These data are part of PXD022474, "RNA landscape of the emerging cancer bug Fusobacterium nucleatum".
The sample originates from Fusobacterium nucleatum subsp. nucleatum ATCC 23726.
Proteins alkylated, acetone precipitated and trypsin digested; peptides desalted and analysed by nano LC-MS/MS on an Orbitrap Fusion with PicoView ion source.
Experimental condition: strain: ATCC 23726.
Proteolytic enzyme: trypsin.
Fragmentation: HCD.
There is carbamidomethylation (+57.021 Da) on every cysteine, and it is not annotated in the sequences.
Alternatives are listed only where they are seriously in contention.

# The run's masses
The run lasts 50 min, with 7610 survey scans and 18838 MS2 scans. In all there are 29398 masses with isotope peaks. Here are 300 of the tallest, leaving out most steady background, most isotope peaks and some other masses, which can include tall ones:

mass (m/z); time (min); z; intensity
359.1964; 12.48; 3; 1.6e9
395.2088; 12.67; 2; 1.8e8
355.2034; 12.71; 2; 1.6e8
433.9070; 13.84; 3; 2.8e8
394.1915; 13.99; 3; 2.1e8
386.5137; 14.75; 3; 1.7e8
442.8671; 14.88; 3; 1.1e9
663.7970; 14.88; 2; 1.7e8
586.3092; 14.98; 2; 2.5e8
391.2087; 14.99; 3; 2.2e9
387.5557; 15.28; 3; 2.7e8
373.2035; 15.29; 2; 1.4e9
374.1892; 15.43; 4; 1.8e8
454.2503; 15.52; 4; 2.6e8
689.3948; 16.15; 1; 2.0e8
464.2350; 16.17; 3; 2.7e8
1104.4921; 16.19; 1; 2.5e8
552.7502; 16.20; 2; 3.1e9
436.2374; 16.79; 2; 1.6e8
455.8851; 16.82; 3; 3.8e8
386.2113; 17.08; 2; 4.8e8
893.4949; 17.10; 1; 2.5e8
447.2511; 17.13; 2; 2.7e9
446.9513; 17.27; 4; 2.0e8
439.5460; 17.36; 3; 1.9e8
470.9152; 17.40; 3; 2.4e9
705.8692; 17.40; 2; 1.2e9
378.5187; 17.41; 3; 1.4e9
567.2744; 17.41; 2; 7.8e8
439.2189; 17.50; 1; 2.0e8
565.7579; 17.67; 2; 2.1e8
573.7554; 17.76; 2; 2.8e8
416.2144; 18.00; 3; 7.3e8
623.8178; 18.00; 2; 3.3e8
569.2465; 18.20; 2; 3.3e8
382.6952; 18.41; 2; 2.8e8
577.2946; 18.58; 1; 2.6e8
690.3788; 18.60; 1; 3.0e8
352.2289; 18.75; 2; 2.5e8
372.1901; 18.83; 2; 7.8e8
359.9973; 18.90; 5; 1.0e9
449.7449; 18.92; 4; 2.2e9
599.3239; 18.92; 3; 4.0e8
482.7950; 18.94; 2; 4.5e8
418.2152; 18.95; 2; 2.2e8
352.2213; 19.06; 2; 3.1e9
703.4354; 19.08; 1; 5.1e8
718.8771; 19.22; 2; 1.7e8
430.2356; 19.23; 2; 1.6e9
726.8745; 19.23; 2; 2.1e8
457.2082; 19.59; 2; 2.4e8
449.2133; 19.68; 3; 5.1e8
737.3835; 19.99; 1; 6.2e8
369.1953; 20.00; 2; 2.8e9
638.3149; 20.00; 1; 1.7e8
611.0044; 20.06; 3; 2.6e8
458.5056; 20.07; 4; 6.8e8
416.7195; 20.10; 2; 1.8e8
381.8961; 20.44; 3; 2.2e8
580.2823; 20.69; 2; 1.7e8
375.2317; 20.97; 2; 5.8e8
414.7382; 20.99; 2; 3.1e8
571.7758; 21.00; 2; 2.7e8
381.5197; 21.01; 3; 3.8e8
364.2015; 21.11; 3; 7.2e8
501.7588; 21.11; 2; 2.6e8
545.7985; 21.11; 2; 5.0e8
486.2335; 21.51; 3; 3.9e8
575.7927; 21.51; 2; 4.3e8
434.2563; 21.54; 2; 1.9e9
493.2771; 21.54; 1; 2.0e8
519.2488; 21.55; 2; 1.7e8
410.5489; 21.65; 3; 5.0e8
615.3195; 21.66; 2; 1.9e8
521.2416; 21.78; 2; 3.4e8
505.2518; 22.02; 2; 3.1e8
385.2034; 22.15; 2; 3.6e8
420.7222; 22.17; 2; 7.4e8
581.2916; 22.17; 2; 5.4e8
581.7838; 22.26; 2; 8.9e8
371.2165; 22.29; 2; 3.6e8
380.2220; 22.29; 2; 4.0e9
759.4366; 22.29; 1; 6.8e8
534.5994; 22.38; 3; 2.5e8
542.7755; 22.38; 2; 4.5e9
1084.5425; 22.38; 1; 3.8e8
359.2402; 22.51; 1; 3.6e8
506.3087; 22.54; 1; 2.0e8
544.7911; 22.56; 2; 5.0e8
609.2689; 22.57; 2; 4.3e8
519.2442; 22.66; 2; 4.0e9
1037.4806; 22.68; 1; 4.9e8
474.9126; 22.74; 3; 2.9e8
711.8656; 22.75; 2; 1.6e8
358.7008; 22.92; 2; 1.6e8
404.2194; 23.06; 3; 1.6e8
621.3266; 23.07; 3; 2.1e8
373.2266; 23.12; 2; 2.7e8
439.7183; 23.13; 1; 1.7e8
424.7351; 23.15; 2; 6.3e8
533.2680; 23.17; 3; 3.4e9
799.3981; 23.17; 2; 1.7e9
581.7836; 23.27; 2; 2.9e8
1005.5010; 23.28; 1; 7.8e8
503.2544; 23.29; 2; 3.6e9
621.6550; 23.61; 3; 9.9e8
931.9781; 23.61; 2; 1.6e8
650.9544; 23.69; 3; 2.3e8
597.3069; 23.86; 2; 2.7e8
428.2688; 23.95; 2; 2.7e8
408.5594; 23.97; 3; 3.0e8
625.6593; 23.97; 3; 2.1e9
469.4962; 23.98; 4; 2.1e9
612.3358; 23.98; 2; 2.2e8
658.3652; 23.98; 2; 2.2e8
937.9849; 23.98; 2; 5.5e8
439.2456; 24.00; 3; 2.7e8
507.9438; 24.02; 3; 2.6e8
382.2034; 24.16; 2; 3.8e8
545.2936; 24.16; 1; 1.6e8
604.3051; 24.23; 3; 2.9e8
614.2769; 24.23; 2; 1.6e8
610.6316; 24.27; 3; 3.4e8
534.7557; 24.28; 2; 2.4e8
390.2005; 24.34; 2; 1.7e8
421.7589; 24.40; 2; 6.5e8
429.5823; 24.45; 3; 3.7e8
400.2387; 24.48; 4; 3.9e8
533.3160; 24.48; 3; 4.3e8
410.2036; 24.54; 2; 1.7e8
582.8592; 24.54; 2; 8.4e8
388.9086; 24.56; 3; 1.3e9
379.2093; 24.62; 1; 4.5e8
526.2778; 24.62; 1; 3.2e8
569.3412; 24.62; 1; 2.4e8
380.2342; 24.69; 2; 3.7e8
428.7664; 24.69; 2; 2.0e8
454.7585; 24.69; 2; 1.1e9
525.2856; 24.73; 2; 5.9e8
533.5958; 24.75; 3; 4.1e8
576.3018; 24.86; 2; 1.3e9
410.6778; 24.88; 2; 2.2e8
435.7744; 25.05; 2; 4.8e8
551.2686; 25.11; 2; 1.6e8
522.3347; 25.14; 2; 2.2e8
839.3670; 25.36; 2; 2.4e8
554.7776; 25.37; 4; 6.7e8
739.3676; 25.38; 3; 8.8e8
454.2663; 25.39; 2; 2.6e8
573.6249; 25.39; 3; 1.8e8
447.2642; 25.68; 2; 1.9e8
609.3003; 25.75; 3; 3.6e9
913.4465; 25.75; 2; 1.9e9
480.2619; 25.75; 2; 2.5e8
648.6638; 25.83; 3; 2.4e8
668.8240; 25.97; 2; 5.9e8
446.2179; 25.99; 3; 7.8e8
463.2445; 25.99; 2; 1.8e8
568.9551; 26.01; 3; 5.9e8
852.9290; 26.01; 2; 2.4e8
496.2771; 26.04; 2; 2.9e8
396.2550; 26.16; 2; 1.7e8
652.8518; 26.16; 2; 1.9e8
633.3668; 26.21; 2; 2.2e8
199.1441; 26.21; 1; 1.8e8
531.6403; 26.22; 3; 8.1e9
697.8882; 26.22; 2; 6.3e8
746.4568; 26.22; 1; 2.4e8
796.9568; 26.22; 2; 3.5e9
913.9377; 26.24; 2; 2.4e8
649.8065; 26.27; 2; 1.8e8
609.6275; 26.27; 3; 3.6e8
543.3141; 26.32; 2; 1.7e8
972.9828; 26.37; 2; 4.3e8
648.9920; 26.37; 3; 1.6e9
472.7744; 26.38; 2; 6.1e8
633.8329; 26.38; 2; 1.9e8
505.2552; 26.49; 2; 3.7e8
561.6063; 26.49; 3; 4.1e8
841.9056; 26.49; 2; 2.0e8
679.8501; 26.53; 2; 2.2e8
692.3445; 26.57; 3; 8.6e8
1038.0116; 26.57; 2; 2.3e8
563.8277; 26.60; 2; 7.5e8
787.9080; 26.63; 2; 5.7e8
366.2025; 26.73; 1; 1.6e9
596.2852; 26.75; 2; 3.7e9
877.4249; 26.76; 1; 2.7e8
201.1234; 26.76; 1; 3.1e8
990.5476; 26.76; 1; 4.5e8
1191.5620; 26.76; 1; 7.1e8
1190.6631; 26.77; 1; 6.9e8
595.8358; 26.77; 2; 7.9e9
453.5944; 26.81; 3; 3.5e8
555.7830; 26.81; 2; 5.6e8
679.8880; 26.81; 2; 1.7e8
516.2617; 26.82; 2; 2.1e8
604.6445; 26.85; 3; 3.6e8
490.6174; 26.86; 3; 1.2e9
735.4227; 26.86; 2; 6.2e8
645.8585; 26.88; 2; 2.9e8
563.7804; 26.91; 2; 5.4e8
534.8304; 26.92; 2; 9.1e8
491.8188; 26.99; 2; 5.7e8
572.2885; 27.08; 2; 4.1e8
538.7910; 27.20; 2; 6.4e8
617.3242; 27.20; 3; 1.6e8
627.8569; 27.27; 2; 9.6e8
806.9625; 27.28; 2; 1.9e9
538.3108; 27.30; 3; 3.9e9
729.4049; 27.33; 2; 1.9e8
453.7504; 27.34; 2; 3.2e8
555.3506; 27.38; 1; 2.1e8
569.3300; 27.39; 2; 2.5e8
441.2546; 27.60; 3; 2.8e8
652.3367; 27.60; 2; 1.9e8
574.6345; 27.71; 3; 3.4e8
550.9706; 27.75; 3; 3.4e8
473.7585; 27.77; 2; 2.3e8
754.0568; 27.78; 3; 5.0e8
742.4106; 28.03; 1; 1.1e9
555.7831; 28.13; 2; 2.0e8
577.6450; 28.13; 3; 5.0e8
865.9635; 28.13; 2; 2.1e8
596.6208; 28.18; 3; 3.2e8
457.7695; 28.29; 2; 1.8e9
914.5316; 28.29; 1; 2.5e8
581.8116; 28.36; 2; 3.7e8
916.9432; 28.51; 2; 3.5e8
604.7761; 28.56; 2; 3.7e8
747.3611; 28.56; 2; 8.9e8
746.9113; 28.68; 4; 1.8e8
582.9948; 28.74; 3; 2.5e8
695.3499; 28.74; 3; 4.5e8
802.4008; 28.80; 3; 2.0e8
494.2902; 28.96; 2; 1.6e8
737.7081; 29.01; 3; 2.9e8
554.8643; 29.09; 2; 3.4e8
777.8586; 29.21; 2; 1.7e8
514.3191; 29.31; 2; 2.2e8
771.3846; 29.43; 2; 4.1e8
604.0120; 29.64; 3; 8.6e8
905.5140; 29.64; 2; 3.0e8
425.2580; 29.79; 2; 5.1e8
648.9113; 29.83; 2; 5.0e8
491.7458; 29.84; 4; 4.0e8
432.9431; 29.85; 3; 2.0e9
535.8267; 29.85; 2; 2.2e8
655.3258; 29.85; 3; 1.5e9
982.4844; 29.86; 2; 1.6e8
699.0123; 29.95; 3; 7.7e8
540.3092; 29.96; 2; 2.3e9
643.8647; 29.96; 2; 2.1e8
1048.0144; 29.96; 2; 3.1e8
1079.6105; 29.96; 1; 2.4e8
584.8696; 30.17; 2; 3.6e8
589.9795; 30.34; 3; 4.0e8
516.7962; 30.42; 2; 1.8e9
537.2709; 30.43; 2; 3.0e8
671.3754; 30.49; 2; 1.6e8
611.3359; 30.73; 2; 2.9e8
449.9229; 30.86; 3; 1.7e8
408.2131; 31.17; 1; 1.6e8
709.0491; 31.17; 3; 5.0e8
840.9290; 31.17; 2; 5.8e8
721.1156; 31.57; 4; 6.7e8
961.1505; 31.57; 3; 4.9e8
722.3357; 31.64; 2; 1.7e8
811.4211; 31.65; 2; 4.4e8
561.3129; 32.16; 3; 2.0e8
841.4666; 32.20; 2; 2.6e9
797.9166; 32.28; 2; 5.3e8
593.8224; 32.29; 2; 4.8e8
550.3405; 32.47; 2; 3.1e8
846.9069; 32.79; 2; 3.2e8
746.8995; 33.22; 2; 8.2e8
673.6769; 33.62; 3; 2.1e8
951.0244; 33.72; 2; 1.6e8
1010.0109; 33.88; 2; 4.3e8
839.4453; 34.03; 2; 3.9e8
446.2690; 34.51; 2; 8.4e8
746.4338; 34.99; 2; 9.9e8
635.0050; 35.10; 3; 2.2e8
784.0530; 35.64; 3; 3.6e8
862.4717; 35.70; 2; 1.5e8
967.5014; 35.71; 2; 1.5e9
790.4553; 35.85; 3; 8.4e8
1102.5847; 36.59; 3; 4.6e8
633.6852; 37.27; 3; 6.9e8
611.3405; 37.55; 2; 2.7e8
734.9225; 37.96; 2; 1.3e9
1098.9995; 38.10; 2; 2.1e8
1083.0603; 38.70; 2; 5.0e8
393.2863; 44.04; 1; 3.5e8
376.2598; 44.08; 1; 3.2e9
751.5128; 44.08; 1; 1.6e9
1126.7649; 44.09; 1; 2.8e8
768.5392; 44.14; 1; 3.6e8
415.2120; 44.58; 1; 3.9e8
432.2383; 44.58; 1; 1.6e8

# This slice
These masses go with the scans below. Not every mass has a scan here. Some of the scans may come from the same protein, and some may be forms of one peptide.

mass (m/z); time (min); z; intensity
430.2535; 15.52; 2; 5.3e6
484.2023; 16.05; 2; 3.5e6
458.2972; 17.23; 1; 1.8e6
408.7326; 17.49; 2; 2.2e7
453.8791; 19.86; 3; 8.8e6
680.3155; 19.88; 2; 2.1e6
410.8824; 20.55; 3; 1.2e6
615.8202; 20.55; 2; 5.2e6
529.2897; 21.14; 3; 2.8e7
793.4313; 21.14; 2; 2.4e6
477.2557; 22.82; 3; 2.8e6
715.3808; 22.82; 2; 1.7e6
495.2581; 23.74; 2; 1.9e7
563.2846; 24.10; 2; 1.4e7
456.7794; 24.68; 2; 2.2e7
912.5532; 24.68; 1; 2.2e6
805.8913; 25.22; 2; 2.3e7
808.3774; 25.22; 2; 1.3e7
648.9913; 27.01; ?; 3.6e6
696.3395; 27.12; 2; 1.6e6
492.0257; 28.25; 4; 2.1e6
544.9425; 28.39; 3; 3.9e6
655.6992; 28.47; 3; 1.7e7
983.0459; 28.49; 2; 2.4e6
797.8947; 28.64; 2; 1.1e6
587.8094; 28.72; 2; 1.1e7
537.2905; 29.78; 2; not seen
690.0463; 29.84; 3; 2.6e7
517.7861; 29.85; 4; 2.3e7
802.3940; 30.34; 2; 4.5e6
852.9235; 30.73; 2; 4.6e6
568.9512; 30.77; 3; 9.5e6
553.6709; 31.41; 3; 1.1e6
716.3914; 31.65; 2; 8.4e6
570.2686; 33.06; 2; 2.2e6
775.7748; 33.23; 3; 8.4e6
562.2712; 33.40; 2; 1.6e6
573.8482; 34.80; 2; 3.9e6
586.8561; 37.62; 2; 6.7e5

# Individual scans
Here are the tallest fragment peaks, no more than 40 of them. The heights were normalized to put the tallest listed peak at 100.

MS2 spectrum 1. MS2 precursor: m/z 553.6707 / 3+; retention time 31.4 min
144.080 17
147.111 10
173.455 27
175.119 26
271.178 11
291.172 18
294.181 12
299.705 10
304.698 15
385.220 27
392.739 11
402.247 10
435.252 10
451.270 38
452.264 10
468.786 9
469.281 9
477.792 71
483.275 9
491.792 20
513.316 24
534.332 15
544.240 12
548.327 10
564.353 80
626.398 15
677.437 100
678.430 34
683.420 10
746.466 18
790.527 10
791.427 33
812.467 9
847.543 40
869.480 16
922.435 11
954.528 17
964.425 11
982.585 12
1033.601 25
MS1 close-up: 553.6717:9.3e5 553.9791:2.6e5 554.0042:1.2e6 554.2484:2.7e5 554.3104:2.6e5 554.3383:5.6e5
Ions assigned: 175.12 y1; 271.18 y2-NH3; 304.70 b5-H2O^2; 385.22 b3; 435.25 b8^2; 451.27 y3; 483.28 b9-NH3^2; 491.79 b9^2; 513.32 b4; 548.33 b10^2; 564.35 y4; 626.40 b5; 677.44 y5; 683.42 b6; 790.53 y6; 812.47 b7; 847.54 y7; 869.48 b8; 982.59 b9; 1033.60 y9
Best hit: RIDKLGEGIILYLR, 99%

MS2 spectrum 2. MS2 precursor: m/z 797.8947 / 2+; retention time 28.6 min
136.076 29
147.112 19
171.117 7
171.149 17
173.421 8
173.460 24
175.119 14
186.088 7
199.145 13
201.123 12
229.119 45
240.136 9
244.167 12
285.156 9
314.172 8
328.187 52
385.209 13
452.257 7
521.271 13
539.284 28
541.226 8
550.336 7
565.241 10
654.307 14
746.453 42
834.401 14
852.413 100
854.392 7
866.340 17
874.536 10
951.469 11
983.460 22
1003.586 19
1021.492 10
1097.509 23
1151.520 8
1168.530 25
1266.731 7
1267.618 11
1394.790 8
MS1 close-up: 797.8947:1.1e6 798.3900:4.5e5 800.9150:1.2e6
Ions assigned: 147.11 y1; 171.15 VV-CO internal; 186.09 AN internal; 199.15 VV internal; 201.12 a2; 229.12 b2; 285.16 VAN internal; 314.17 DVV internal; 328.19 b3; 385.21 DVVA internal; 452.26 y4; 521.27 y5-H2O; 539.28 y5; 654.31 y6; 834.40 y8-H2O; 852.41 y8; 983.46 y9; 1097.51 y10; 1151.52 y11-NH3; 1168.53 y11; 1267.62 y12
Best hit: IDVVANMPTDSGTFK, 99%

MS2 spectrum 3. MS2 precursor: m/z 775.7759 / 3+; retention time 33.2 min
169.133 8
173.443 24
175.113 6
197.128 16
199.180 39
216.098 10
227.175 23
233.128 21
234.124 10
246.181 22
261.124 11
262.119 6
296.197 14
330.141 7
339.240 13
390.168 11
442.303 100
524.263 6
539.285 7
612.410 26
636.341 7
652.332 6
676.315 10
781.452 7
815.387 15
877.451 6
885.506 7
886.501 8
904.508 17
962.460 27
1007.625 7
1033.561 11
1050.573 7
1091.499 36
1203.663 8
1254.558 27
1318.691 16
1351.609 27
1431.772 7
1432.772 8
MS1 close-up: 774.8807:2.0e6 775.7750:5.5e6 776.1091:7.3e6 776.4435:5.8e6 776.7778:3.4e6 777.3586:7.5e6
Ions assigned: 169.13 PV-CO internal; 197.13 PV internal; 199.18 a2; 216.10 TN internal; 227.18 b2; 246.18 y2; 296.20 PVV internal; 330.14 TNN internal; 339.24 PLK internal; 442.30 y4; 539.29 b5-NH3; 612.41 y6; 636.34 b6-NH3; 877.45 b16-NH3^2; 885.51 y16^2; 886.50 y8-H2O; 904.51 y8; 1007.63 b9; 1033.56 y9; 1203.66 y11; 1318.69 y12; 1431.77 y13; 1432.77 y13 13C
Best hit: LLTNNPLKIN[Deamidated]GLEEYGIPVVK, 99%

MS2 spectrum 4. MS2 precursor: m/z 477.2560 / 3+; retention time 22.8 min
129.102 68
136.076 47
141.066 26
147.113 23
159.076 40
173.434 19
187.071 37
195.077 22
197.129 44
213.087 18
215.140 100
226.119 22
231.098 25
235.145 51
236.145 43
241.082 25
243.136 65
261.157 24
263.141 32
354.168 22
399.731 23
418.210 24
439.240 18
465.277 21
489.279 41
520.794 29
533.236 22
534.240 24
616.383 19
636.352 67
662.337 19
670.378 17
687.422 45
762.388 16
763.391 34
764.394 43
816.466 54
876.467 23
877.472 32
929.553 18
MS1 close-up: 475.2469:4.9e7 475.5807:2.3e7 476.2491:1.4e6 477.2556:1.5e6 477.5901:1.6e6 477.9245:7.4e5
Ions assigned: 129.10 y1-H2O; 147.11 y1; 231.10 a2; 241.08 b2-H2O; 261.16 y2; 354.17 b3-H2O; 399.73 y7-H2O^2; 465.28 y8^2; 520.79 y9-H2O^2; 616.38 y5; 687.42 y6; 816.47 y7; 929.55 y8
Best hit: EEIEIEANKINK, 99%

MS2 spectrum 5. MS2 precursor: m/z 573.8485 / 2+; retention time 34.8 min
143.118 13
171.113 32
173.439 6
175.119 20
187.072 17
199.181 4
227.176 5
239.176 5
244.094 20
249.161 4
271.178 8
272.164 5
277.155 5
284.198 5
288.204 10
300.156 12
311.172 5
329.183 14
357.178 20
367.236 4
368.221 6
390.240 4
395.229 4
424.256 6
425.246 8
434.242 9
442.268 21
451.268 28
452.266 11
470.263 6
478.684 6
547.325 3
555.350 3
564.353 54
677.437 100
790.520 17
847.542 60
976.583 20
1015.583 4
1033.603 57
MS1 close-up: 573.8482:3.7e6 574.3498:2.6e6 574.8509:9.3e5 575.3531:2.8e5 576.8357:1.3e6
Relative to scan 1, this peptide measures about 512.31 Da lighter. Shared peaks include scan 1's y1, y3, y4, y5, y6, y7 and y9. Shifted by that mass: that scan's b6 to 171.11 (b2 here), b7 to 300.16 (b3 here), b8 to 357.18 (b4 here).
Ions assigned: 143.12 a2; 171.11 b2; 175.12 y1; 187.07 GE internal; 199.18 II-CO internal; 227.18 II internal; 244.09 GEG internal; 249.16 LY-CO internal; 271.18 y2-NH3; 272.16 a3; 277.16 LY internal; 284.20 GII internal; 288.20 y2; 300.16 b3; 329.18 a4; 357.18 b4; 390.24 ILY internal; 434.24 y3-NH3; 442.27 a5; 451.27 y3; 470.26 b5; 547.33 y4-NH3; 564.35 y4; 677.44 y5; 790.52 y6; 847.54 y7; 976.58 y8; 1033.60 y9
Best hit: LGEGIILYLR, 99%

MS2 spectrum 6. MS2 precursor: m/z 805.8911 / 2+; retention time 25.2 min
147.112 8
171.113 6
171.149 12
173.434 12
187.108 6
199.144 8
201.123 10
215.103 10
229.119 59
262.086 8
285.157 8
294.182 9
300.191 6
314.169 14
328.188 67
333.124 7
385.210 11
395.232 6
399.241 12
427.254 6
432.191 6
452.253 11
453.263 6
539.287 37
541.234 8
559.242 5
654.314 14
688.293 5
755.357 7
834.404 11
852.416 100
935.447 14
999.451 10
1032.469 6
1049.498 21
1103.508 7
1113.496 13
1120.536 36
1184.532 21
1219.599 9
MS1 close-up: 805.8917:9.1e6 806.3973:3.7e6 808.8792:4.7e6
Compared with scan 2, the neutral mass is about 15.99 Da heavier. Shared peaks include that scan's b2, b3, y1, y4, y5, y6 and y8. Shifted by that mass: that scan's y9 to 999.45, y10 to 1113.50, y11 to 1184.53.
Ions assigned: 147.11 y1; 171.11 VA internal; 171.15 VV-CO internal; 187.11 DV-CO internal; 199.14 VV internal; 201.12 a2; 215.10 DV internal; 229.12 b2; 262.09 NM[Oxidation] internal; 285.16 VAN internal; 294.18 y2; 300.19 a3; 328.19 b3; 333.12 ANM[Oxidation] internal; 385.21 DVVA internal; 395.23 y3; 427.25 b4; 432.19 VANM[Oxidation] internal; 452.25 y4; 539.29 y5; 559.24 PTDSGT internal; 654.31 y6; 755.36 y7; 834.40 y8-H2O; 852.42 y8; 935.45 y9-CH4SO; 999.45 y9; 1049.50 y10-CH4SO; 1113.50 y10; 1120.54 y11-CH4SO; 1184.53 y11; 1219.60 y12-CH4SO
Best hit: IDVVANM[Oxidation]PTDSGTFK, 99%

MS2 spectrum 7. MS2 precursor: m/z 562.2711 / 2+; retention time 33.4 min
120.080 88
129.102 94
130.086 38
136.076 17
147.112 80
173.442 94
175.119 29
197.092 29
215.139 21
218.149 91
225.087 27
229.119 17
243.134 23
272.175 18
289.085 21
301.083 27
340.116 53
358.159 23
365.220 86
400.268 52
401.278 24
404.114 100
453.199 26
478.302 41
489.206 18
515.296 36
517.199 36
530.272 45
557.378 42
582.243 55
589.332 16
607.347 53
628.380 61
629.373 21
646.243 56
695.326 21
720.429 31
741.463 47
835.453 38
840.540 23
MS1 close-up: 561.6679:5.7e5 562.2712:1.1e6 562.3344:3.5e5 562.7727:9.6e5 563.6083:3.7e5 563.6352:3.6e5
Ions assigned: 120.08 immonium F; 129.10 y1-H2O; 130.09 y1-NH3; 147.11 y1; 215.14 LE-CO internal; 218.15 y2; 225.09 b2-CH4SO; 229.12 DL internal; 243.13 LE internal; 289.09 b2; 340.12 b3-CH4SO; 358.16 DLE internal; 365.22 y3; 404.11 b3; 453.20 b4-CH4SO; 478.30 y4; 517.20 b4; 530.27 parent-CH4SO^2; 582.24 b5-CH4SO; 589.33 y5-H2O; 607.35 y5; 646.24 b5; 695.33 b6-CH4SO; 720.43 y6; 835.45 y7
Best hit: [Delta:H(2)C(2)]-M[Oxidation]DDLEIFAK, 90%

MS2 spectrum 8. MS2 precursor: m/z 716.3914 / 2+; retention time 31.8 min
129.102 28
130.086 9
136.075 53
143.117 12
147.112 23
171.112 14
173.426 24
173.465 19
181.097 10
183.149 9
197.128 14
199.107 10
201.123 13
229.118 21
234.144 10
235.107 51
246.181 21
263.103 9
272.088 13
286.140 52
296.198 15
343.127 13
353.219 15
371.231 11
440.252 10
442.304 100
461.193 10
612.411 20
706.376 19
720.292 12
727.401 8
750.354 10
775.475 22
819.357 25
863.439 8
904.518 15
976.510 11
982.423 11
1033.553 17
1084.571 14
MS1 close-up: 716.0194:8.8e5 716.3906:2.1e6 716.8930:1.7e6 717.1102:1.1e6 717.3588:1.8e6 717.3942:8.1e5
Relative to scan 3, the neutral mass is about 893.54 Da lighter. Shared peaks include scan 3's y2, y4, y6, y8 and y9.
Ions assigned: 129.10 y1-H2O; 130.09 y1-NH3; 136.08 immonium Y; 143.12 GL-CO internal; 147.11 y1; 171.11 GL internal; 197.13 PV internal; 201.12 a2; 229.12 b2; 246.18 y2; 286.14 b3; 296.20 PVV internal; 442.30 y4; 612.41 y6; 775.48 y7; 904.52 y8; 1033.55 y9
Best hit: IN[Deamidated]GLEEYGIPVVK, 98%

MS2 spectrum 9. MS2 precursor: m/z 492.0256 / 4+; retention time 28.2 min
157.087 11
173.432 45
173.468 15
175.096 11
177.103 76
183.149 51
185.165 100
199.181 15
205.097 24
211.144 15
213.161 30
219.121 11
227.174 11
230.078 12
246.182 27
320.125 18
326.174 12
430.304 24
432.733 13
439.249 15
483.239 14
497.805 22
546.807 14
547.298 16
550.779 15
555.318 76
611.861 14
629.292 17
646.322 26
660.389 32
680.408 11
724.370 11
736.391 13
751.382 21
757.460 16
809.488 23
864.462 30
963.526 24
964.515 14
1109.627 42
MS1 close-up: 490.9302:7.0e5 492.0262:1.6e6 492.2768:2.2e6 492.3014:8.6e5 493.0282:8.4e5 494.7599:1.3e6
Ions assigned: 177.10 GF-CO internal; 183.15 PI-CO internal; 185.17 a2; 205.10 GF internal; 211.14 PI internal; 213.16 b2; 230.08 DN internal; 246.18 y2; 320.13 GFD internal; 326.17 PID internal; 430.30 y4; 497.81 y9^2; 546.81 y10-NH3^2; 555.32 y10^2; 611.86 y11^2; 629.29 b6-NH3; 646.32 b6; 660.39 y12^2; 809.49 y7; 1109.63 y10
Best hit: IVGFDNPIDGKEHIALVK, 90%

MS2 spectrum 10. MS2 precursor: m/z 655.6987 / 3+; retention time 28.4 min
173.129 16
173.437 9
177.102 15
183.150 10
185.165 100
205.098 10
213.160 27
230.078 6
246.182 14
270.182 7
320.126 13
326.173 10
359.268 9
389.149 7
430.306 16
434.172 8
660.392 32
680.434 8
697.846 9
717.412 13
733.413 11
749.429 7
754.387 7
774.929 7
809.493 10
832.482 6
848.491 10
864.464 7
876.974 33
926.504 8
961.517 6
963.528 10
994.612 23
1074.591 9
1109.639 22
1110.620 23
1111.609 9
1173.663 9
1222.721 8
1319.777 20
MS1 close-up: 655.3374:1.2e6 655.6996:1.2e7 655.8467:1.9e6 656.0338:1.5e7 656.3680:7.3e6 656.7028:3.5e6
Same neutral mass as scan 9, in a different charge state and at about the same time. Recurring here: scan 9's b2, y2, y4, y7, y10 and y12^2.
Ions assigned: 177.10 GF-CO internal; 185.17 a2; 205.10 GF internal; 213.16 b2; 230.08 DN internal; 246.18 y2; 270.18 b3; 320.13 GFD internal; 326.17 PID internal; 359.27 y3; 430.31 y4; 434.17 GFDN internal; 660.39 y12^2; 717.41 y13^2; 774.93 y14^2; 809.49 y7; 876.97 y16^2; 926.50 y17^2; 994.61 y9; 1109.64 y10; 1222.72 y11; 1319.78 y12
Best hit: IVGFDNPIDGKEHIALVK, 99%

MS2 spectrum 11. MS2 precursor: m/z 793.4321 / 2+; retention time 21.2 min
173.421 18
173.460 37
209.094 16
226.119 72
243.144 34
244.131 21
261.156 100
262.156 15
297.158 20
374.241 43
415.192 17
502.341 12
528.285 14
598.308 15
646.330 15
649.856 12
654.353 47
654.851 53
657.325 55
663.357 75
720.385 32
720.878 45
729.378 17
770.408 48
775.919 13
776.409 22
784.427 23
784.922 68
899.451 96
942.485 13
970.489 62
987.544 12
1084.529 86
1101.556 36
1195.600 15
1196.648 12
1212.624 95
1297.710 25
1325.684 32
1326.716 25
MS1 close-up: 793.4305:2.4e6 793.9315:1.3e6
Ions assigned: 243.14 y2-H2O; 244.13 y2-NH3; 261.16 y2; 374.24 y3; 415.19 b3; 502.34 y4; 528.29 b4; 598.31 b10-NH3^2; 654.35 b11-H2O^2; 654.85 b11-NH3^2; 657.33 b5; 663.36 b11^2; 720.39 b12^2; 770.41 b6; 784.43 parent-H2O^2; 784.92 parent-NH3^2; 899.45 b7; 970.49 b8; 1084.53 b9; 1195.60 b10-NH3; 1212.62 b10
Best hit: REEIEIEANKINK, 99%

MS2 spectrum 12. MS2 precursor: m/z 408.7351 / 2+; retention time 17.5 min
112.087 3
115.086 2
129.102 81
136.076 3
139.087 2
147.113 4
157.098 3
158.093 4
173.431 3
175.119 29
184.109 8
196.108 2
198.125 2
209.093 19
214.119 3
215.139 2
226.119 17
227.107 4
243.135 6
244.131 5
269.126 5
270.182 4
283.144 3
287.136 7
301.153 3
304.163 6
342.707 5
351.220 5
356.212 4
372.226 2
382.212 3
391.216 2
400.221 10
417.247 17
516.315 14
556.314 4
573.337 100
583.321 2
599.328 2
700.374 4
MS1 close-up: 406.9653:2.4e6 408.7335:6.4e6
Ions assigned: 112.09 immonium R-NH3; 129.10 GV-CO internal; 157.10 GV internal; 158.09 y1-NH3; 175.12 y1; 215.14 LE-CO internal; 226.12 b2-H2O; 243.14 LE internal; 244.13 b2; 270.18 GVL internal; 283.14 b3-H2O; 287.14 y2-NH3; 301.15 b3; 304.16 y2; 342.71 y6-NH3^2; 351.22 y6^2; 372.23 a4; 382.21 b4-H2O; 400.22 b4; 417.25 y3; 516.32 y4; 556.31 y5-NH3; 573.34 y5
Best hit: DKGVLER, 90%

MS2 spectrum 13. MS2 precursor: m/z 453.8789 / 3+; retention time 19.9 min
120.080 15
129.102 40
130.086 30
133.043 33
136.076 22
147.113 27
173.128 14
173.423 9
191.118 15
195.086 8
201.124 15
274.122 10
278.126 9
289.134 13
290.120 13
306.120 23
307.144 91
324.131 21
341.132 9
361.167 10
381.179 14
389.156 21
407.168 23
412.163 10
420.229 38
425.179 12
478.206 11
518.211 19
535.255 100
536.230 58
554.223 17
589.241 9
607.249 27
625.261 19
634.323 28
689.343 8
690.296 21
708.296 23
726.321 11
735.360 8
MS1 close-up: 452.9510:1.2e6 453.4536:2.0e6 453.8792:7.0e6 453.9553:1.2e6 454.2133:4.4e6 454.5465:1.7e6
Ions assigned: 129.10 y1-H2O; 130.09 y1-NH3; 133.04 immonium C(cam); 147.11 y1; 173.13 TV-CO internal; 201.12 TV internal; 274.12 LC internal; 289.13 y2-H2O; 290.12 y2-NH3; 306.12 b3-H2O; 307.14 y2; 324.13 b3; 407.17 b4-H2O; 420.23 y3; 425.18 b4; 535.26 y4; 554.22 b5; 607.25 b6-H2O; 625.26 b6; 634.32 y5; 708.30 b7-H2O
Best hit: EGHTEATVDLCK, 99%

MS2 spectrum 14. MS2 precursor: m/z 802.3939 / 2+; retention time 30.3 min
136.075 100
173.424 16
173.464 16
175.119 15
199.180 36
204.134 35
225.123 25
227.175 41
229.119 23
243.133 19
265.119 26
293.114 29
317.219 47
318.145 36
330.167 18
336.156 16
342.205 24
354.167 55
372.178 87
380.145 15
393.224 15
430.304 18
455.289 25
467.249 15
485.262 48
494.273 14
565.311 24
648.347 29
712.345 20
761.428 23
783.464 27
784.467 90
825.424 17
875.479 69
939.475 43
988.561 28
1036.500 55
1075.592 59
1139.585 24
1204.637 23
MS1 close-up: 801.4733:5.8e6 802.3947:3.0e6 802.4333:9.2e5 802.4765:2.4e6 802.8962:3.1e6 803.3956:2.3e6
Ions assigned: 136.08 immonium Y; 175.12 y1; 318.15 b3-H2O; 330.17 ESI internal; 336.16 b3; 380.15 YES internal; 393.22 y3; 494.27 y4; 565.31 y5; 648.35 y6-CH4SO; 712.35 y6; 761.43 y7-CH4SO; 825.42 y7; 875.48 y8-CH4SO; 939.48 y8; 988.56 y9-CH4SO; 1075.59 y10-CH4SO; 1139.59 y10; 1204.64 y11-CH4SO
Best hit: ATYESINLM[Oxidation]ATFAR, 99%

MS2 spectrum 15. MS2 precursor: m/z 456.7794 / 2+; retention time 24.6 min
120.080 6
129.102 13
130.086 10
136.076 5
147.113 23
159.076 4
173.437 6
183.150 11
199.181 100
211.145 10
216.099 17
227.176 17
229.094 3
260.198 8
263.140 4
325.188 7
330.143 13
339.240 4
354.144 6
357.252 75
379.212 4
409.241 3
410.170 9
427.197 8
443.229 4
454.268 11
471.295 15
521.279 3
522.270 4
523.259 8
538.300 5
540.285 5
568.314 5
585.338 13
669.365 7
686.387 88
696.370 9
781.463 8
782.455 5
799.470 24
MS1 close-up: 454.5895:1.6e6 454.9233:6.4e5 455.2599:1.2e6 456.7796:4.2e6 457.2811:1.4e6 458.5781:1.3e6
Ions assigned: 129.10 y1-H2O; 130.09 y1-NH3; 147.11 y1; 183.15 PL-CO internal; 199.18 a2; 211.15 PL internal; 216.10 TN internal; 227.18 b2; 229.09 NN internal; 260.20 y2; 325.19 NPL internal; 330.14 TNN internal; 339.24 y3-H2O; 357.25 y3; 427.20 TNNP internal; 443.23 LTNN internal; 454.27 y4-NH3; 471.30 y4; 538.30 b5-H2O; 568.31 y5-NH3; 585.34 y5; 669.37 y6-NH3; 686.39 y6; 781.46 y7-H2O; 799.47 y7
Best hit: LLTNNPLK, 99%

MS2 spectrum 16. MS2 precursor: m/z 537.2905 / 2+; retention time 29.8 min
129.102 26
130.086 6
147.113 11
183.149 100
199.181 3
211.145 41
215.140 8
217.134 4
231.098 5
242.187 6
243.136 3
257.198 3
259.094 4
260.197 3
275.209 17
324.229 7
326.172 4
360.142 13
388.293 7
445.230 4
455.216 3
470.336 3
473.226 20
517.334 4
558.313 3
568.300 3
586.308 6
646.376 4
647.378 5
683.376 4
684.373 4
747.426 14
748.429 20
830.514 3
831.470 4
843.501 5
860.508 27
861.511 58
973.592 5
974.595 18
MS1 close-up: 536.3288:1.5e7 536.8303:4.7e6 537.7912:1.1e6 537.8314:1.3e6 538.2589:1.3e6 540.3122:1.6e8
Ions assigned: 129.10 y1-H2O; 130.09 y1-NH3; 147.11 y1; 215.14 a2; 242.19 y2-H2O; 243.14 b2; 260.20 y2
Best hit: IEDVLEDIK, 90%

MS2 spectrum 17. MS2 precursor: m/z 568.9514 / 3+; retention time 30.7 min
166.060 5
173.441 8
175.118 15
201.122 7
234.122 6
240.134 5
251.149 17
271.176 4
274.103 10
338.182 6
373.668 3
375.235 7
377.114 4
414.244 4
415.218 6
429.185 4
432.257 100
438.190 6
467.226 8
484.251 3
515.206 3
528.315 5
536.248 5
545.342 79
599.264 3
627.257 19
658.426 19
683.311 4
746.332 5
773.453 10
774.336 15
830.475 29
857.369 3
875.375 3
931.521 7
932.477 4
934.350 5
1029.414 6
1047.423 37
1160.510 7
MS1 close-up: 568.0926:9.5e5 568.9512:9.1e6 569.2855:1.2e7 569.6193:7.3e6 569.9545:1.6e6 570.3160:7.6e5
Ions assigned: 175.12 y1; 201.12 SL internal; 251.15 b2; 271.18 y2-NH3; 274.10 TGD internal; 338.18 b3; 375.24 y3; 377.11 SEC internal; 414.24 y4-H2O; 429.19 b7-H2O^2; 432.26 y4; 438.19 b7^2; 467.23 b4; 515.21 b9-H2O^2; 528.32 y5-NH3; 545.34 y5; 599.26 a5; 627.26 b5; 658.43 y6; 773.45 y7; 830.48 y8; 857.37 b7-H2O; 875.38 b7; 931.52 y9; 1029.41 b9-H2O; 1047.42 b9; 1160.51 b10
Best hit: IHSECFTGDILGSLR, 99%

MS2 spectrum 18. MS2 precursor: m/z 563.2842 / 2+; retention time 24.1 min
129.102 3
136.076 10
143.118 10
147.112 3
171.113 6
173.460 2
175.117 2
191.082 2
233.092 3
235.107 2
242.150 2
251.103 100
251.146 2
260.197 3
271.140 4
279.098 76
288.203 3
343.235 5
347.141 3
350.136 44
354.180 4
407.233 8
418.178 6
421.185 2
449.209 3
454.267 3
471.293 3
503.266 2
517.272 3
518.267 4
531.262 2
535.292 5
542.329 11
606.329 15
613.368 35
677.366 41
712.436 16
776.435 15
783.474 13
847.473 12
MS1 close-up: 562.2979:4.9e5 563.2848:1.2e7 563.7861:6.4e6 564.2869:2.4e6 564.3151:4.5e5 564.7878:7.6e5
Ions assigned: 129.10 y1-H2O; 136.08 immonium Y; 143.12 AV-CO internal; 147.11 y1; 171.11 AV internal; 235.11 YA internal; 242.15 AVA internal; 251.10 a2; 260.20 y2; 271.14 AAQ internal; 279.10 b2; 343.24 y3-CH4SO; 347.14 AQM[Oxidation] internal; 350.14 b3; 407.23 y3; 418.18 AAQM[Oxidation] internal; 471.29 y4-CH4SO; 518.27 y4-NH3; 535.29 y4; 542.33 y5-CH4SO; 606.33 y5; 613.37 y6-CH4SO; 677.37 y6; 712.44 y7-CH4SO; 776.44 y7; 783.47 y8-CH4SO; 847.47 y8
Best hit: DYAVAAQM[Oxidation]LK, 99%

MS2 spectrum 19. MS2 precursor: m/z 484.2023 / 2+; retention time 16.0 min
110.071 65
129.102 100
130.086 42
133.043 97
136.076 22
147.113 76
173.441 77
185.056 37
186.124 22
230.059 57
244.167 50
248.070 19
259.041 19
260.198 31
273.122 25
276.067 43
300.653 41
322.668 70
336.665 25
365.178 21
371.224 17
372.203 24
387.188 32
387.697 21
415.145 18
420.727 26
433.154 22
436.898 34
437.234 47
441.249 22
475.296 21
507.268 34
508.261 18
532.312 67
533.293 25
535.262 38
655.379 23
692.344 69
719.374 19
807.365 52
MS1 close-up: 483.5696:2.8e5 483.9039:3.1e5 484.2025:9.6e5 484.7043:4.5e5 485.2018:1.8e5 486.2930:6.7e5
Ions assigned: 129.10 y1-H2O; 130.09 y1-NH3; 133.04 a1; 147.11 y1; 248.07 a2; 260.20 y2; 273.12 GSQ internal; 276.07 b2; 371.22 y3-NH3; 433.15 CGSQ internal; 475.30 y4; 532.31 y5; 692.34 y6; 807.37 y7
Best hit: CDCGSQLK, 99%

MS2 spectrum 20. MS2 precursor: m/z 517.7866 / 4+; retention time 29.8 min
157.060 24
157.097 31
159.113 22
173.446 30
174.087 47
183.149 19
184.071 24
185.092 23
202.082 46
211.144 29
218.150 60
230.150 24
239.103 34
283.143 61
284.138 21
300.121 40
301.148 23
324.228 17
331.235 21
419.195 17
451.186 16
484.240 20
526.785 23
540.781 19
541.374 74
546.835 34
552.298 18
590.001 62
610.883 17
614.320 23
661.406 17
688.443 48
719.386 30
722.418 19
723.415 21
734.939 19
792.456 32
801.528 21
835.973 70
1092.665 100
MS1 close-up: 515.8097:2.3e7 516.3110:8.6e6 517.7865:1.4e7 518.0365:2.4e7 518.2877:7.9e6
Ions assigned: 157.10 PS-CO internal; 174.09 a2; 183.15 PL-CO internal; 184.07 b2-H2O; 185.09 PS internal; 202.08 b2; 211.14 PL internal; 218.15 y2; 230.15 TK internal; 283.14 b3-H2O; 300.12 PSD internal; 301.15 b3; 324.23 PLI internal; 331.24 y3; 451.19 SDFT internal; 541.37 y5; 546.84 y10^2; 552.30 PGHIF internal; 590.00 y16^3; 610.88 y11^2; 661.41 y12^2; 688.44 y6; 734.94 y13^2; 792.46 y14^2; 801.53 y7; 835.97 y15^2; 1092.67 y10
Best hit: NSVPSDFTKPGHIFPLIAK, 99%

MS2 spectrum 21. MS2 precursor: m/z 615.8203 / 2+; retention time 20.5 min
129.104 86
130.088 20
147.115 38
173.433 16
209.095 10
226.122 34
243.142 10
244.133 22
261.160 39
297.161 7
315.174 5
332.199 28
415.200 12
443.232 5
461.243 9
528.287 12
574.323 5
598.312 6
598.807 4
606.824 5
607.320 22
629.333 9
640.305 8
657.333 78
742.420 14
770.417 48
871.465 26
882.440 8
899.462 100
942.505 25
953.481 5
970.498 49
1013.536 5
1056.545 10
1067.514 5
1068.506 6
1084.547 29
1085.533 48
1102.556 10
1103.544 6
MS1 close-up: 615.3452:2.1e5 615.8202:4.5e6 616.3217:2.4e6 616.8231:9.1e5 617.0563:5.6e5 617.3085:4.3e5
Compared with scan 11, the neutral mass is about 355.22 Da lighter. Recurring here: that scan's b3, b4, b5, b6, b7, b8, b9 and y2. Shifted by that mass: scan 11's y4 to 147.12 (y1 here).
Ions assigned: 129.10 y1-H2O; 130.09 y1-NH3; 147.12 y1; 244.13 y2-NH3; 261.16 y2; 315.17 y3-NH3; 332.20 y3; 415.20 b3; 443.23 y4-H2O; 461.24 y4; 528.29 b4; 574.32 y5; 606.82 parent-H2O^2; 607.32 parent-NH3^2; 629.33 a5; 640.31 b5-NH3; 657.33 b5; 742.42 a6; 770.42 b6; 871.47 a7; 882.44 b7-NH3; 899.46 b7; 942.51 a8; 953.48 b8-NH3; 970.50 b8; 1056.55 y9-H2O; 1067.51 b9-NH3; 1084.55 b9
Best hit: REEIEIEANK, 99%

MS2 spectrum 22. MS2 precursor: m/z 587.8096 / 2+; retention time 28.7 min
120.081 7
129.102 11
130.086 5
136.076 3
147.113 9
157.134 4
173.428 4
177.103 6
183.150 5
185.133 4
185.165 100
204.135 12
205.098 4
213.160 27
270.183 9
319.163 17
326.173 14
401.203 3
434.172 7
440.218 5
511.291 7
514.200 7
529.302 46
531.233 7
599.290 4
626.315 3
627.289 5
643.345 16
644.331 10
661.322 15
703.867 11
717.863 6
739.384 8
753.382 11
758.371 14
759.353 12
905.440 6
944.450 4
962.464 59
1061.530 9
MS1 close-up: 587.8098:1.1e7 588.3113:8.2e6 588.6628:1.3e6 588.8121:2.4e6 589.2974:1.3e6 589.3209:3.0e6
Relative to scan 10, the neutral mass is about 790.47 Da lighter. The peaks in common include scan 10's b2 and b3. Shifted by that mass: scan 10's y10 to 319.16 (y3 here), y12 to 529.30 (y5 here).
Ions assigned: 120.08 immonium F; 129.10 y1-H2O; 130.09 y1-NH3; 147.11 y1; 177.10 GF-CO internal; 185.17 a2; 204.14 y2; 205.10 GF internal; 213.16 b2; 270.18 b3; 319.16 y3; 326.17 PID internal; 434.17 GFDN internal; 440.22 DNPI internal; 511.29 y5-H2O; 529.30 y5; 626.32 y6-NH3; 643.35 y6; 758.37 y7; 905.44 y8; 944.45 y9-H2O; 962.46 y9; 1061.53 y10
Best hit: IVGFDNPIDGK, 99%

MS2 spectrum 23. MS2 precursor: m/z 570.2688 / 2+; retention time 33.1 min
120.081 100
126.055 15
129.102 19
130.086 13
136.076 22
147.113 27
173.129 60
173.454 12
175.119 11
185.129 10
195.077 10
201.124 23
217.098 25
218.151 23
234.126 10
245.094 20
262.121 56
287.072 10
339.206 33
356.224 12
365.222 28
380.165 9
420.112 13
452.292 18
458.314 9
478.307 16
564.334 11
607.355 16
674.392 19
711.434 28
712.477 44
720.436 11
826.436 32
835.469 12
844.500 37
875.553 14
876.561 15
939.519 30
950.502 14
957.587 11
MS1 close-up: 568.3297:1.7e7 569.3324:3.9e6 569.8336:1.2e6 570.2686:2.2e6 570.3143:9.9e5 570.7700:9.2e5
Compared with scan 7, this peptide measures about 16.00 Da heavier. Shared peaks include scan 7's y1, y2, y3, y4, y5, y6 and y7. Moved by the same mass: that scan's b3 to 420.11.
Ions assigned: 120.08 immonium F; 129.10 y1-H2O; 130.09 y1-NH3; 147.11 y1; 201.12 y2-NH3; 218.15 y2; 287.07 b2-H2O; 356.22 LEI internal; 365.22 y3; 420.11 b3; 478.31 y4; 607.36 y5; 720.44 y6; 835.47 y7; 950.50 y8
Best hit: [Acetyl]-M[Oxidation]DDLEIFAK, 90%

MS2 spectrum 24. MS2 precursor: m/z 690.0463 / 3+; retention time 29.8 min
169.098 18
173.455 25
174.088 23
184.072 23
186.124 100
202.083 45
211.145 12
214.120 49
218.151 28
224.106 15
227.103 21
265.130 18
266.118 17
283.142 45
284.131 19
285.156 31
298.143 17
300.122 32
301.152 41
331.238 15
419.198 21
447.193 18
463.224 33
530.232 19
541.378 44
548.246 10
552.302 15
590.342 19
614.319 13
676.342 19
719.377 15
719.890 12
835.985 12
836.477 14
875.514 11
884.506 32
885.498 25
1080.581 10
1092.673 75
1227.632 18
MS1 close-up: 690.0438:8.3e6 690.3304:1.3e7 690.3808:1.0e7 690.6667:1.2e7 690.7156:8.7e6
Same neutral mass as scan 20, in a different charge state and at about the same time. Recurring here: that scan's b2, b3, y2, y3, y5, y10 and y15^2.
Ions assigned: 174.09 a2; 184.07 b2-H2O; 202.08 b2; 218.15 y2; 283.14 b3-H2O; 284.13 b3-NH3; 300.12 PSD internal; 301.15 b3; 331.24 y3; 447.19 PSDF internal; 541.38 y5; 548.25 PSDFT internal; 552.30 PGHIF internal; 676.34 PSDFTK internal; 835.99 y15^2; 875.51 y16-H2O^2; 884.51 y16^2; 1092.67 y10
Best hit: NSVPSDFTKPGHIFPLIAK, 90%

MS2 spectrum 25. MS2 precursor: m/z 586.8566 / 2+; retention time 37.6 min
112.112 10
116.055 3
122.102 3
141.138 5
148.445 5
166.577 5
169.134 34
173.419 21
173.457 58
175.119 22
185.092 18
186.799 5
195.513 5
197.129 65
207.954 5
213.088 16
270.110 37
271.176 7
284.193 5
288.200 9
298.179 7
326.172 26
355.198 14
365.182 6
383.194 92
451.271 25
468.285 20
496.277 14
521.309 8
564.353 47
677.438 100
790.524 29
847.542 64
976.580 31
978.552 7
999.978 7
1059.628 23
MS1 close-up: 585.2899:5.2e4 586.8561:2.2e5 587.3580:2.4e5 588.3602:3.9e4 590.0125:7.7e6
Against scan 5, this peptide measures about 26.02 Da heavier. Recurring here: that scan's y1, y2, y3, y4, y5, y6, y7 and y8. Shifted by that mass: scan 5's b2 to 197.13, b3 to 326.17, b4 to 383.19, b5 to 496.28.
Ions assigned: 112.11 a1; 169.13 a2; 175.12 y1; 197.13 b2; 271.18 y2-NH3; 288.20 y2; 298.18 a3; 326.17 b3; 355.20 a4; 365.18 b4-H2O; 383.19 b4; 451.27 y3; 468.29 a5; 496.28 b5; 564.35 y4; 677.44 y5; 790.52 y6; 847.54 y7; 976.58 y8
Best hit: [Delta:H(2)C(2)]-LGEGIILYLR, 85%; or something unlisted, 15%

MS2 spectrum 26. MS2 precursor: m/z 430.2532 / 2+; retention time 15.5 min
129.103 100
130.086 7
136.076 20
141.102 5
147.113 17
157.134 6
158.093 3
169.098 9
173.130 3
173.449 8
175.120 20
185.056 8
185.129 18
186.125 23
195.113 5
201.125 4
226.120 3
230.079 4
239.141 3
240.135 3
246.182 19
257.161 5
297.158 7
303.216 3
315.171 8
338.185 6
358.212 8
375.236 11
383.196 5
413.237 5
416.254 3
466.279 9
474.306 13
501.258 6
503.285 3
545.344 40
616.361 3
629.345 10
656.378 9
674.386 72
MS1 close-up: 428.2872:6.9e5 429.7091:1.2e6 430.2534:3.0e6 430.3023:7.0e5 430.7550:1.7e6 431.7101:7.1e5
Ions assigned: 158.09 y1-NH3; 169.10 b2-NH3; 173.13 VT-CO internal; 175.12 y1; 186.13 b2; 201.13 VT internal; 257.16 y2-NH3; 297.16 b3-H2O; 315.17 b3; 358.21 y3-NH3; 375.24 y3; 474.31 y4; 545.34 y5; 656.38 y6-H2O; 674.39 y6
Best hit: GKEAVTVR, 99%

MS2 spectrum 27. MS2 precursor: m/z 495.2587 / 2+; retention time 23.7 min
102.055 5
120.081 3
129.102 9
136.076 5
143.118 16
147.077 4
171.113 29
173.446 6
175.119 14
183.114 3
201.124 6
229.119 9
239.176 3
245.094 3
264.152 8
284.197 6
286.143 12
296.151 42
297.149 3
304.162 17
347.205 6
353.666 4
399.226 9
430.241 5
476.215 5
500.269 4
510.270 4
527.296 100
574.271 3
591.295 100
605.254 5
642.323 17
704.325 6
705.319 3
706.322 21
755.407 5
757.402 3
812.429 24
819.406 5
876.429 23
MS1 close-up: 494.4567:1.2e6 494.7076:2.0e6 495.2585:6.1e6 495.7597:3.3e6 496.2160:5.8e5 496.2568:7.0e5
Ions assigned: 143.12 a2; 171.11 b2; 175.12 y1; 201.12 LD-CO internal; 229.12 LD internal; 264.15 y5-CH4SO^2; 284.20 b3; 286.14 GLD internal; 296.15 y5^2; 347.21 y3; 353.67 y6^2; 399.23 b4; 430.24 y4-CH4SO; 527.30 y5-CH4SO; 574.27 y5-NH3; 591.30 y5; 642.32 y6-CH4SO; 706.32 y6; 755.41 y7-CH4SO; 812.43 y8-CH4SO; 819.41 y7; 876.43 y8
Best hit: LGLDPM[Oxidation]TAR, 99%

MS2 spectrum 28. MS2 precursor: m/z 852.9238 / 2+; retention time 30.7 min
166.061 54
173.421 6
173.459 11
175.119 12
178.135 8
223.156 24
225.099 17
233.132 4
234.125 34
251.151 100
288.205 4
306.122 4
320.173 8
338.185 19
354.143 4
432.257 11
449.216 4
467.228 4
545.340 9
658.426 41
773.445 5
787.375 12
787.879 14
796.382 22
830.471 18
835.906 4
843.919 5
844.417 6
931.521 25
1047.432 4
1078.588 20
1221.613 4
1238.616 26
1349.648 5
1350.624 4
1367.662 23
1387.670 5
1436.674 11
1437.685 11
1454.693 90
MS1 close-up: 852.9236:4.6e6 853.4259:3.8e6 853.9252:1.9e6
Same neutral mass as scan 17, in a different charge state and at about the same time. Recurring here: scan 17's b9, y1, y4, y5, y6, y7, y8 and y9.
Ions assigned: 175.12 y1; 223.16 a2; 225.10 HS internal; 251.15 b2; 288.21 y2; 320.17 b3-H2O; 338.19 b3; 354.14 HSE internal; 432.26 y4; 449.22 b4-H2O; 467.23 b4; 545.34 y5; 658.43 y6; 773.45 y7; 787.38 y14-H2O^2; 787.88 y14-H2O^2 13C; 796.38 y14^2; 830.47 y8; 843.92 parent-H2O^2; 844.42 parent-NH3^2; 931.52 y9; 1047.43 b9; 1078.59 y10; 1238.62 y11; 1349.65 y12-H2O; 1350.62 y12-NH3; 1367.66 y12; 1436.67 y13-H2O; 1437.69 y13-NH3; 1454.69 y13
Best hit: IHSECFTGDILGSLR, 99%

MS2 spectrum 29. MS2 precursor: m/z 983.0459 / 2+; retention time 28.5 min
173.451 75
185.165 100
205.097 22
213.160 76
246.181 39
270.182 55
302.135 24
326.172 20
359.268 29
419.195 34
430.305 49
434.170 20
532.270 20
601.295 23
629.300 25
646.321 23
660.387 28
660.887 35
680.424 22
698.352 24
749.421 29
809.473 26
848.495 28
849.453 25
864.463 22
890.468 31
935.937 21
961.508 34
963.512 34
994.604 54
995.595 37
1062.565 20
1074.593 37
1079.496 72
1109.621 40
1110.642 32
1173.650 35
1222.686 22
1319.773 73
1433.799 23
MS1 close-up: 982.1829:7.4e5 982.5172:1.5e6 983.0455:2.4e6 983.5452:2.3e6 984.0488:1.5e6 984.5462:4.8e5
The same neutral mass as scan 10, at another charge and at about the same time. Recurring here: that scan's b3, y2, y3, y4, y9, y10, y12 and y12^2.
Ions assigned: 185.17 a2; 205.10 GF internal; 213.16 b2; 246.18 y2; 270.18 b3; 326.17 PID internal; 359.27 y3; 419.20 VGFD internal; 430.31 y4; 434.17 GFDN internal; 532.27 b5; 629.30 b6-NH3; 646.32 b6; 660.39 y12^2; 660.89 y12^2 13C; 809.47 y7; 994.60 y9; 1109.62 y10; 1319.77 y12; 1433.80 y13
Best hit: IVGFDNPIDGKEHIALVK, 99%

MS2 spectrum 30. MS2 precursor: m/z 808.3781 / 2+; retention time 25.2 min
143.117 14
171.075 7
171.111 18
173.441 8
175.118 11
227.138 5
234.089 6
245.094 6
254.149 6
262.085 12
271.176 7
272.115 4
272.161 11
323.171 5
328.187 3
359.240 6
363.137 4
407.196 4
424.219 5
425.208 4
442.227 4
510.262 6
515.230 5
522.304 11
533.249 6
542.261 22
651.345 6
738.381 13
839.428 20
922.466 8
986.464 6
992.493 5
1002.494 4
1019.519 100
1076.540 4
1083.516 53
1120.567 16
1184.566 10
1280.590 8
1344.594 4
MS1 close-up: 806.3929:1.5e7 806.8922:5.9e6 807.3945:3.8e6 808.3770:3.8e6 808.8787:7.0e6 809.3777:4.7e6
Ions assigned: 143.12 a2; 171.11 b2; 175.12 y1; 234.09 TC-CO internal; 245.09 PM[Oxidation] internal; 254.15 b3-H2O; 262.09 TC internal; 271.18 y2-NH3; 272.16 b3; 359.24 y3; 363.14 TCT internal; 510.26 y9-CH4SO^2; 515.23 b5-H2O; 522.30 y4; 542.26 y9^2; 651.35 y5; 738.38 y6; 839.43 y7; 922.47 y8-CH4SO; 986.46 y8; 1019.52 y9-CH4SO; 1083.52 y9; 1120.57 y10-CH4SO; 1184.57 y10; 1280.59 y11-CH4SO; 1344.59 y11
Best hit: GLTCTPM[Oxidation]TSEYAIR, 95%

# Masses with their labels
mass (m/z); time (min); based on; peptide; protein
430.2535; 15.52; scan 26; GKEAVTVR; ribA
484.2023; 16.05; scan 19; CDCGSQLK; ribA
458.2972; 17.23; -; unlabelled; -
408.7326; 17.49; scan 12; DKGVLER; ribA
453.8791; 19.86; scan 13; EGHTEATVDLCK; ribA
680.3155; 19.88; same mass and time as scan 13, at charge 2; EGHTEATVDLCK; ribA
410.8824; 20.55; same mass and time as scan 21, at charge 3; REEIEIEANK; ribA
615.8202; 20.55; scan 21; REEIEIEANK; ribA
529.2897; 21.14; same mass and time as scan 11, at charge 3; REEIEIEANKINK; ribA
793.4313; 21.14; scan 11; REEIEIEANKINK; ribA
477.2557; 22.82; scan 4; EEIEIEANKINK; ribA
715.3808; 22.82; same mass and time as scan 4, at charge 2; EEIEIEANKINK; ribA
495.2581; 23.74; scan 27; LGLDPM[Oxidation]TAR; ribA
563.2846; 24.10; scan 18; DYAVAAQM[Oxidation]LK; ribA
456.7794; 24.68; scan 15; LLTNNPLK; ribA
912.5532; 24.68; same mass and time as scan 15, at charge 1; LLTNNPLK; ribA
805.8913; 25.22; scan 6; IDVVANM[Oxidation]PTDSGTFK; ribA
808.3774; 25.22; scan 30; GLTCTPM[Oxidation]TSEYAIR; ribA
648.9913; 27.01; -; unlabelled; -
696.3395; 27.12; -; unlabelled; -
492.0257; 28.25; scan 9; IVGFDNPIDGKEHIALVK; ribA
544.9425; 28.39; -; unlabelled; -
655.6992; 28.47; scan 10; IVGFDNPIDGKEHIALVK; ribA
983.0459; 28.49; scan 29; IVGFDNPIDGKEHIALVK; ribA
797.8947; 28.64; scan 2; IDVVANMPTDSGTFK; ribA
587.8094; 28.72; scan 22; IVGFDNPIDGK; ribA
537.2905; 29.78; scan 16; IEDVLEDIK; ribA
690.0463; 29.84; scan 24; NSVPSDFTKPGHIFPLIAK; ribA
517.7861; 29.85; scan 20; NSVPSDFTKPGHIFPLIAK; ribA
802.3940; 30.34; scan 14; ATYESINLM[Oxidation]ATFAR; ribA
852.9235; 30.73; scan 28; IHSECFTGDILGSLR; ribA
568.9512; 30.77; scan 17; IHSECFTGDILGSLR; ribA
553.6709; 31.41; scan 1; RIDKLGEGIILYLR; ribA
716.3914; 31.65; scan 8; IN[Deamidated]GLEEYGIPVVK; ribA
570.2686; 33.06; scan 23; [Acetyl]-M[Oxidation]DDLEIFAK; ribA
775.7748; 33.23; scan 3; LLTNNPLKIN[Deamidated]GLEEYGIPVVK; ribA
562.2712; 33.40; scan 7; [Delta:H(2)C(2)]-M[Oxidation]DDLEIFAK; ribA
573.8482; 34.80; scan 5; LGEGIILYLR; ribA
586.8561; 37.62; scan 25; [Delta:H(2)C(2)]-LGEGIILYLR; ribA

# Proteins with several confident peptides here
- Scans 1, 2, 3, 4, 5, 6, 7, 8, 9, 10, 11, 12, 13, 14, 15, 16, 17, 18, 19, 20, 21, 22, 23, 24, 25, 26, 27, 28, 29 and 30: 23 peptides of Riboflavin biosynthesis protein RibBA (ribA, D5RAX5). These scans cover residues 5-13, 39-75, 114-151, 174-182, 207-239, 244-274, 279-292, 331-340 and 349-382 of its 399 residues.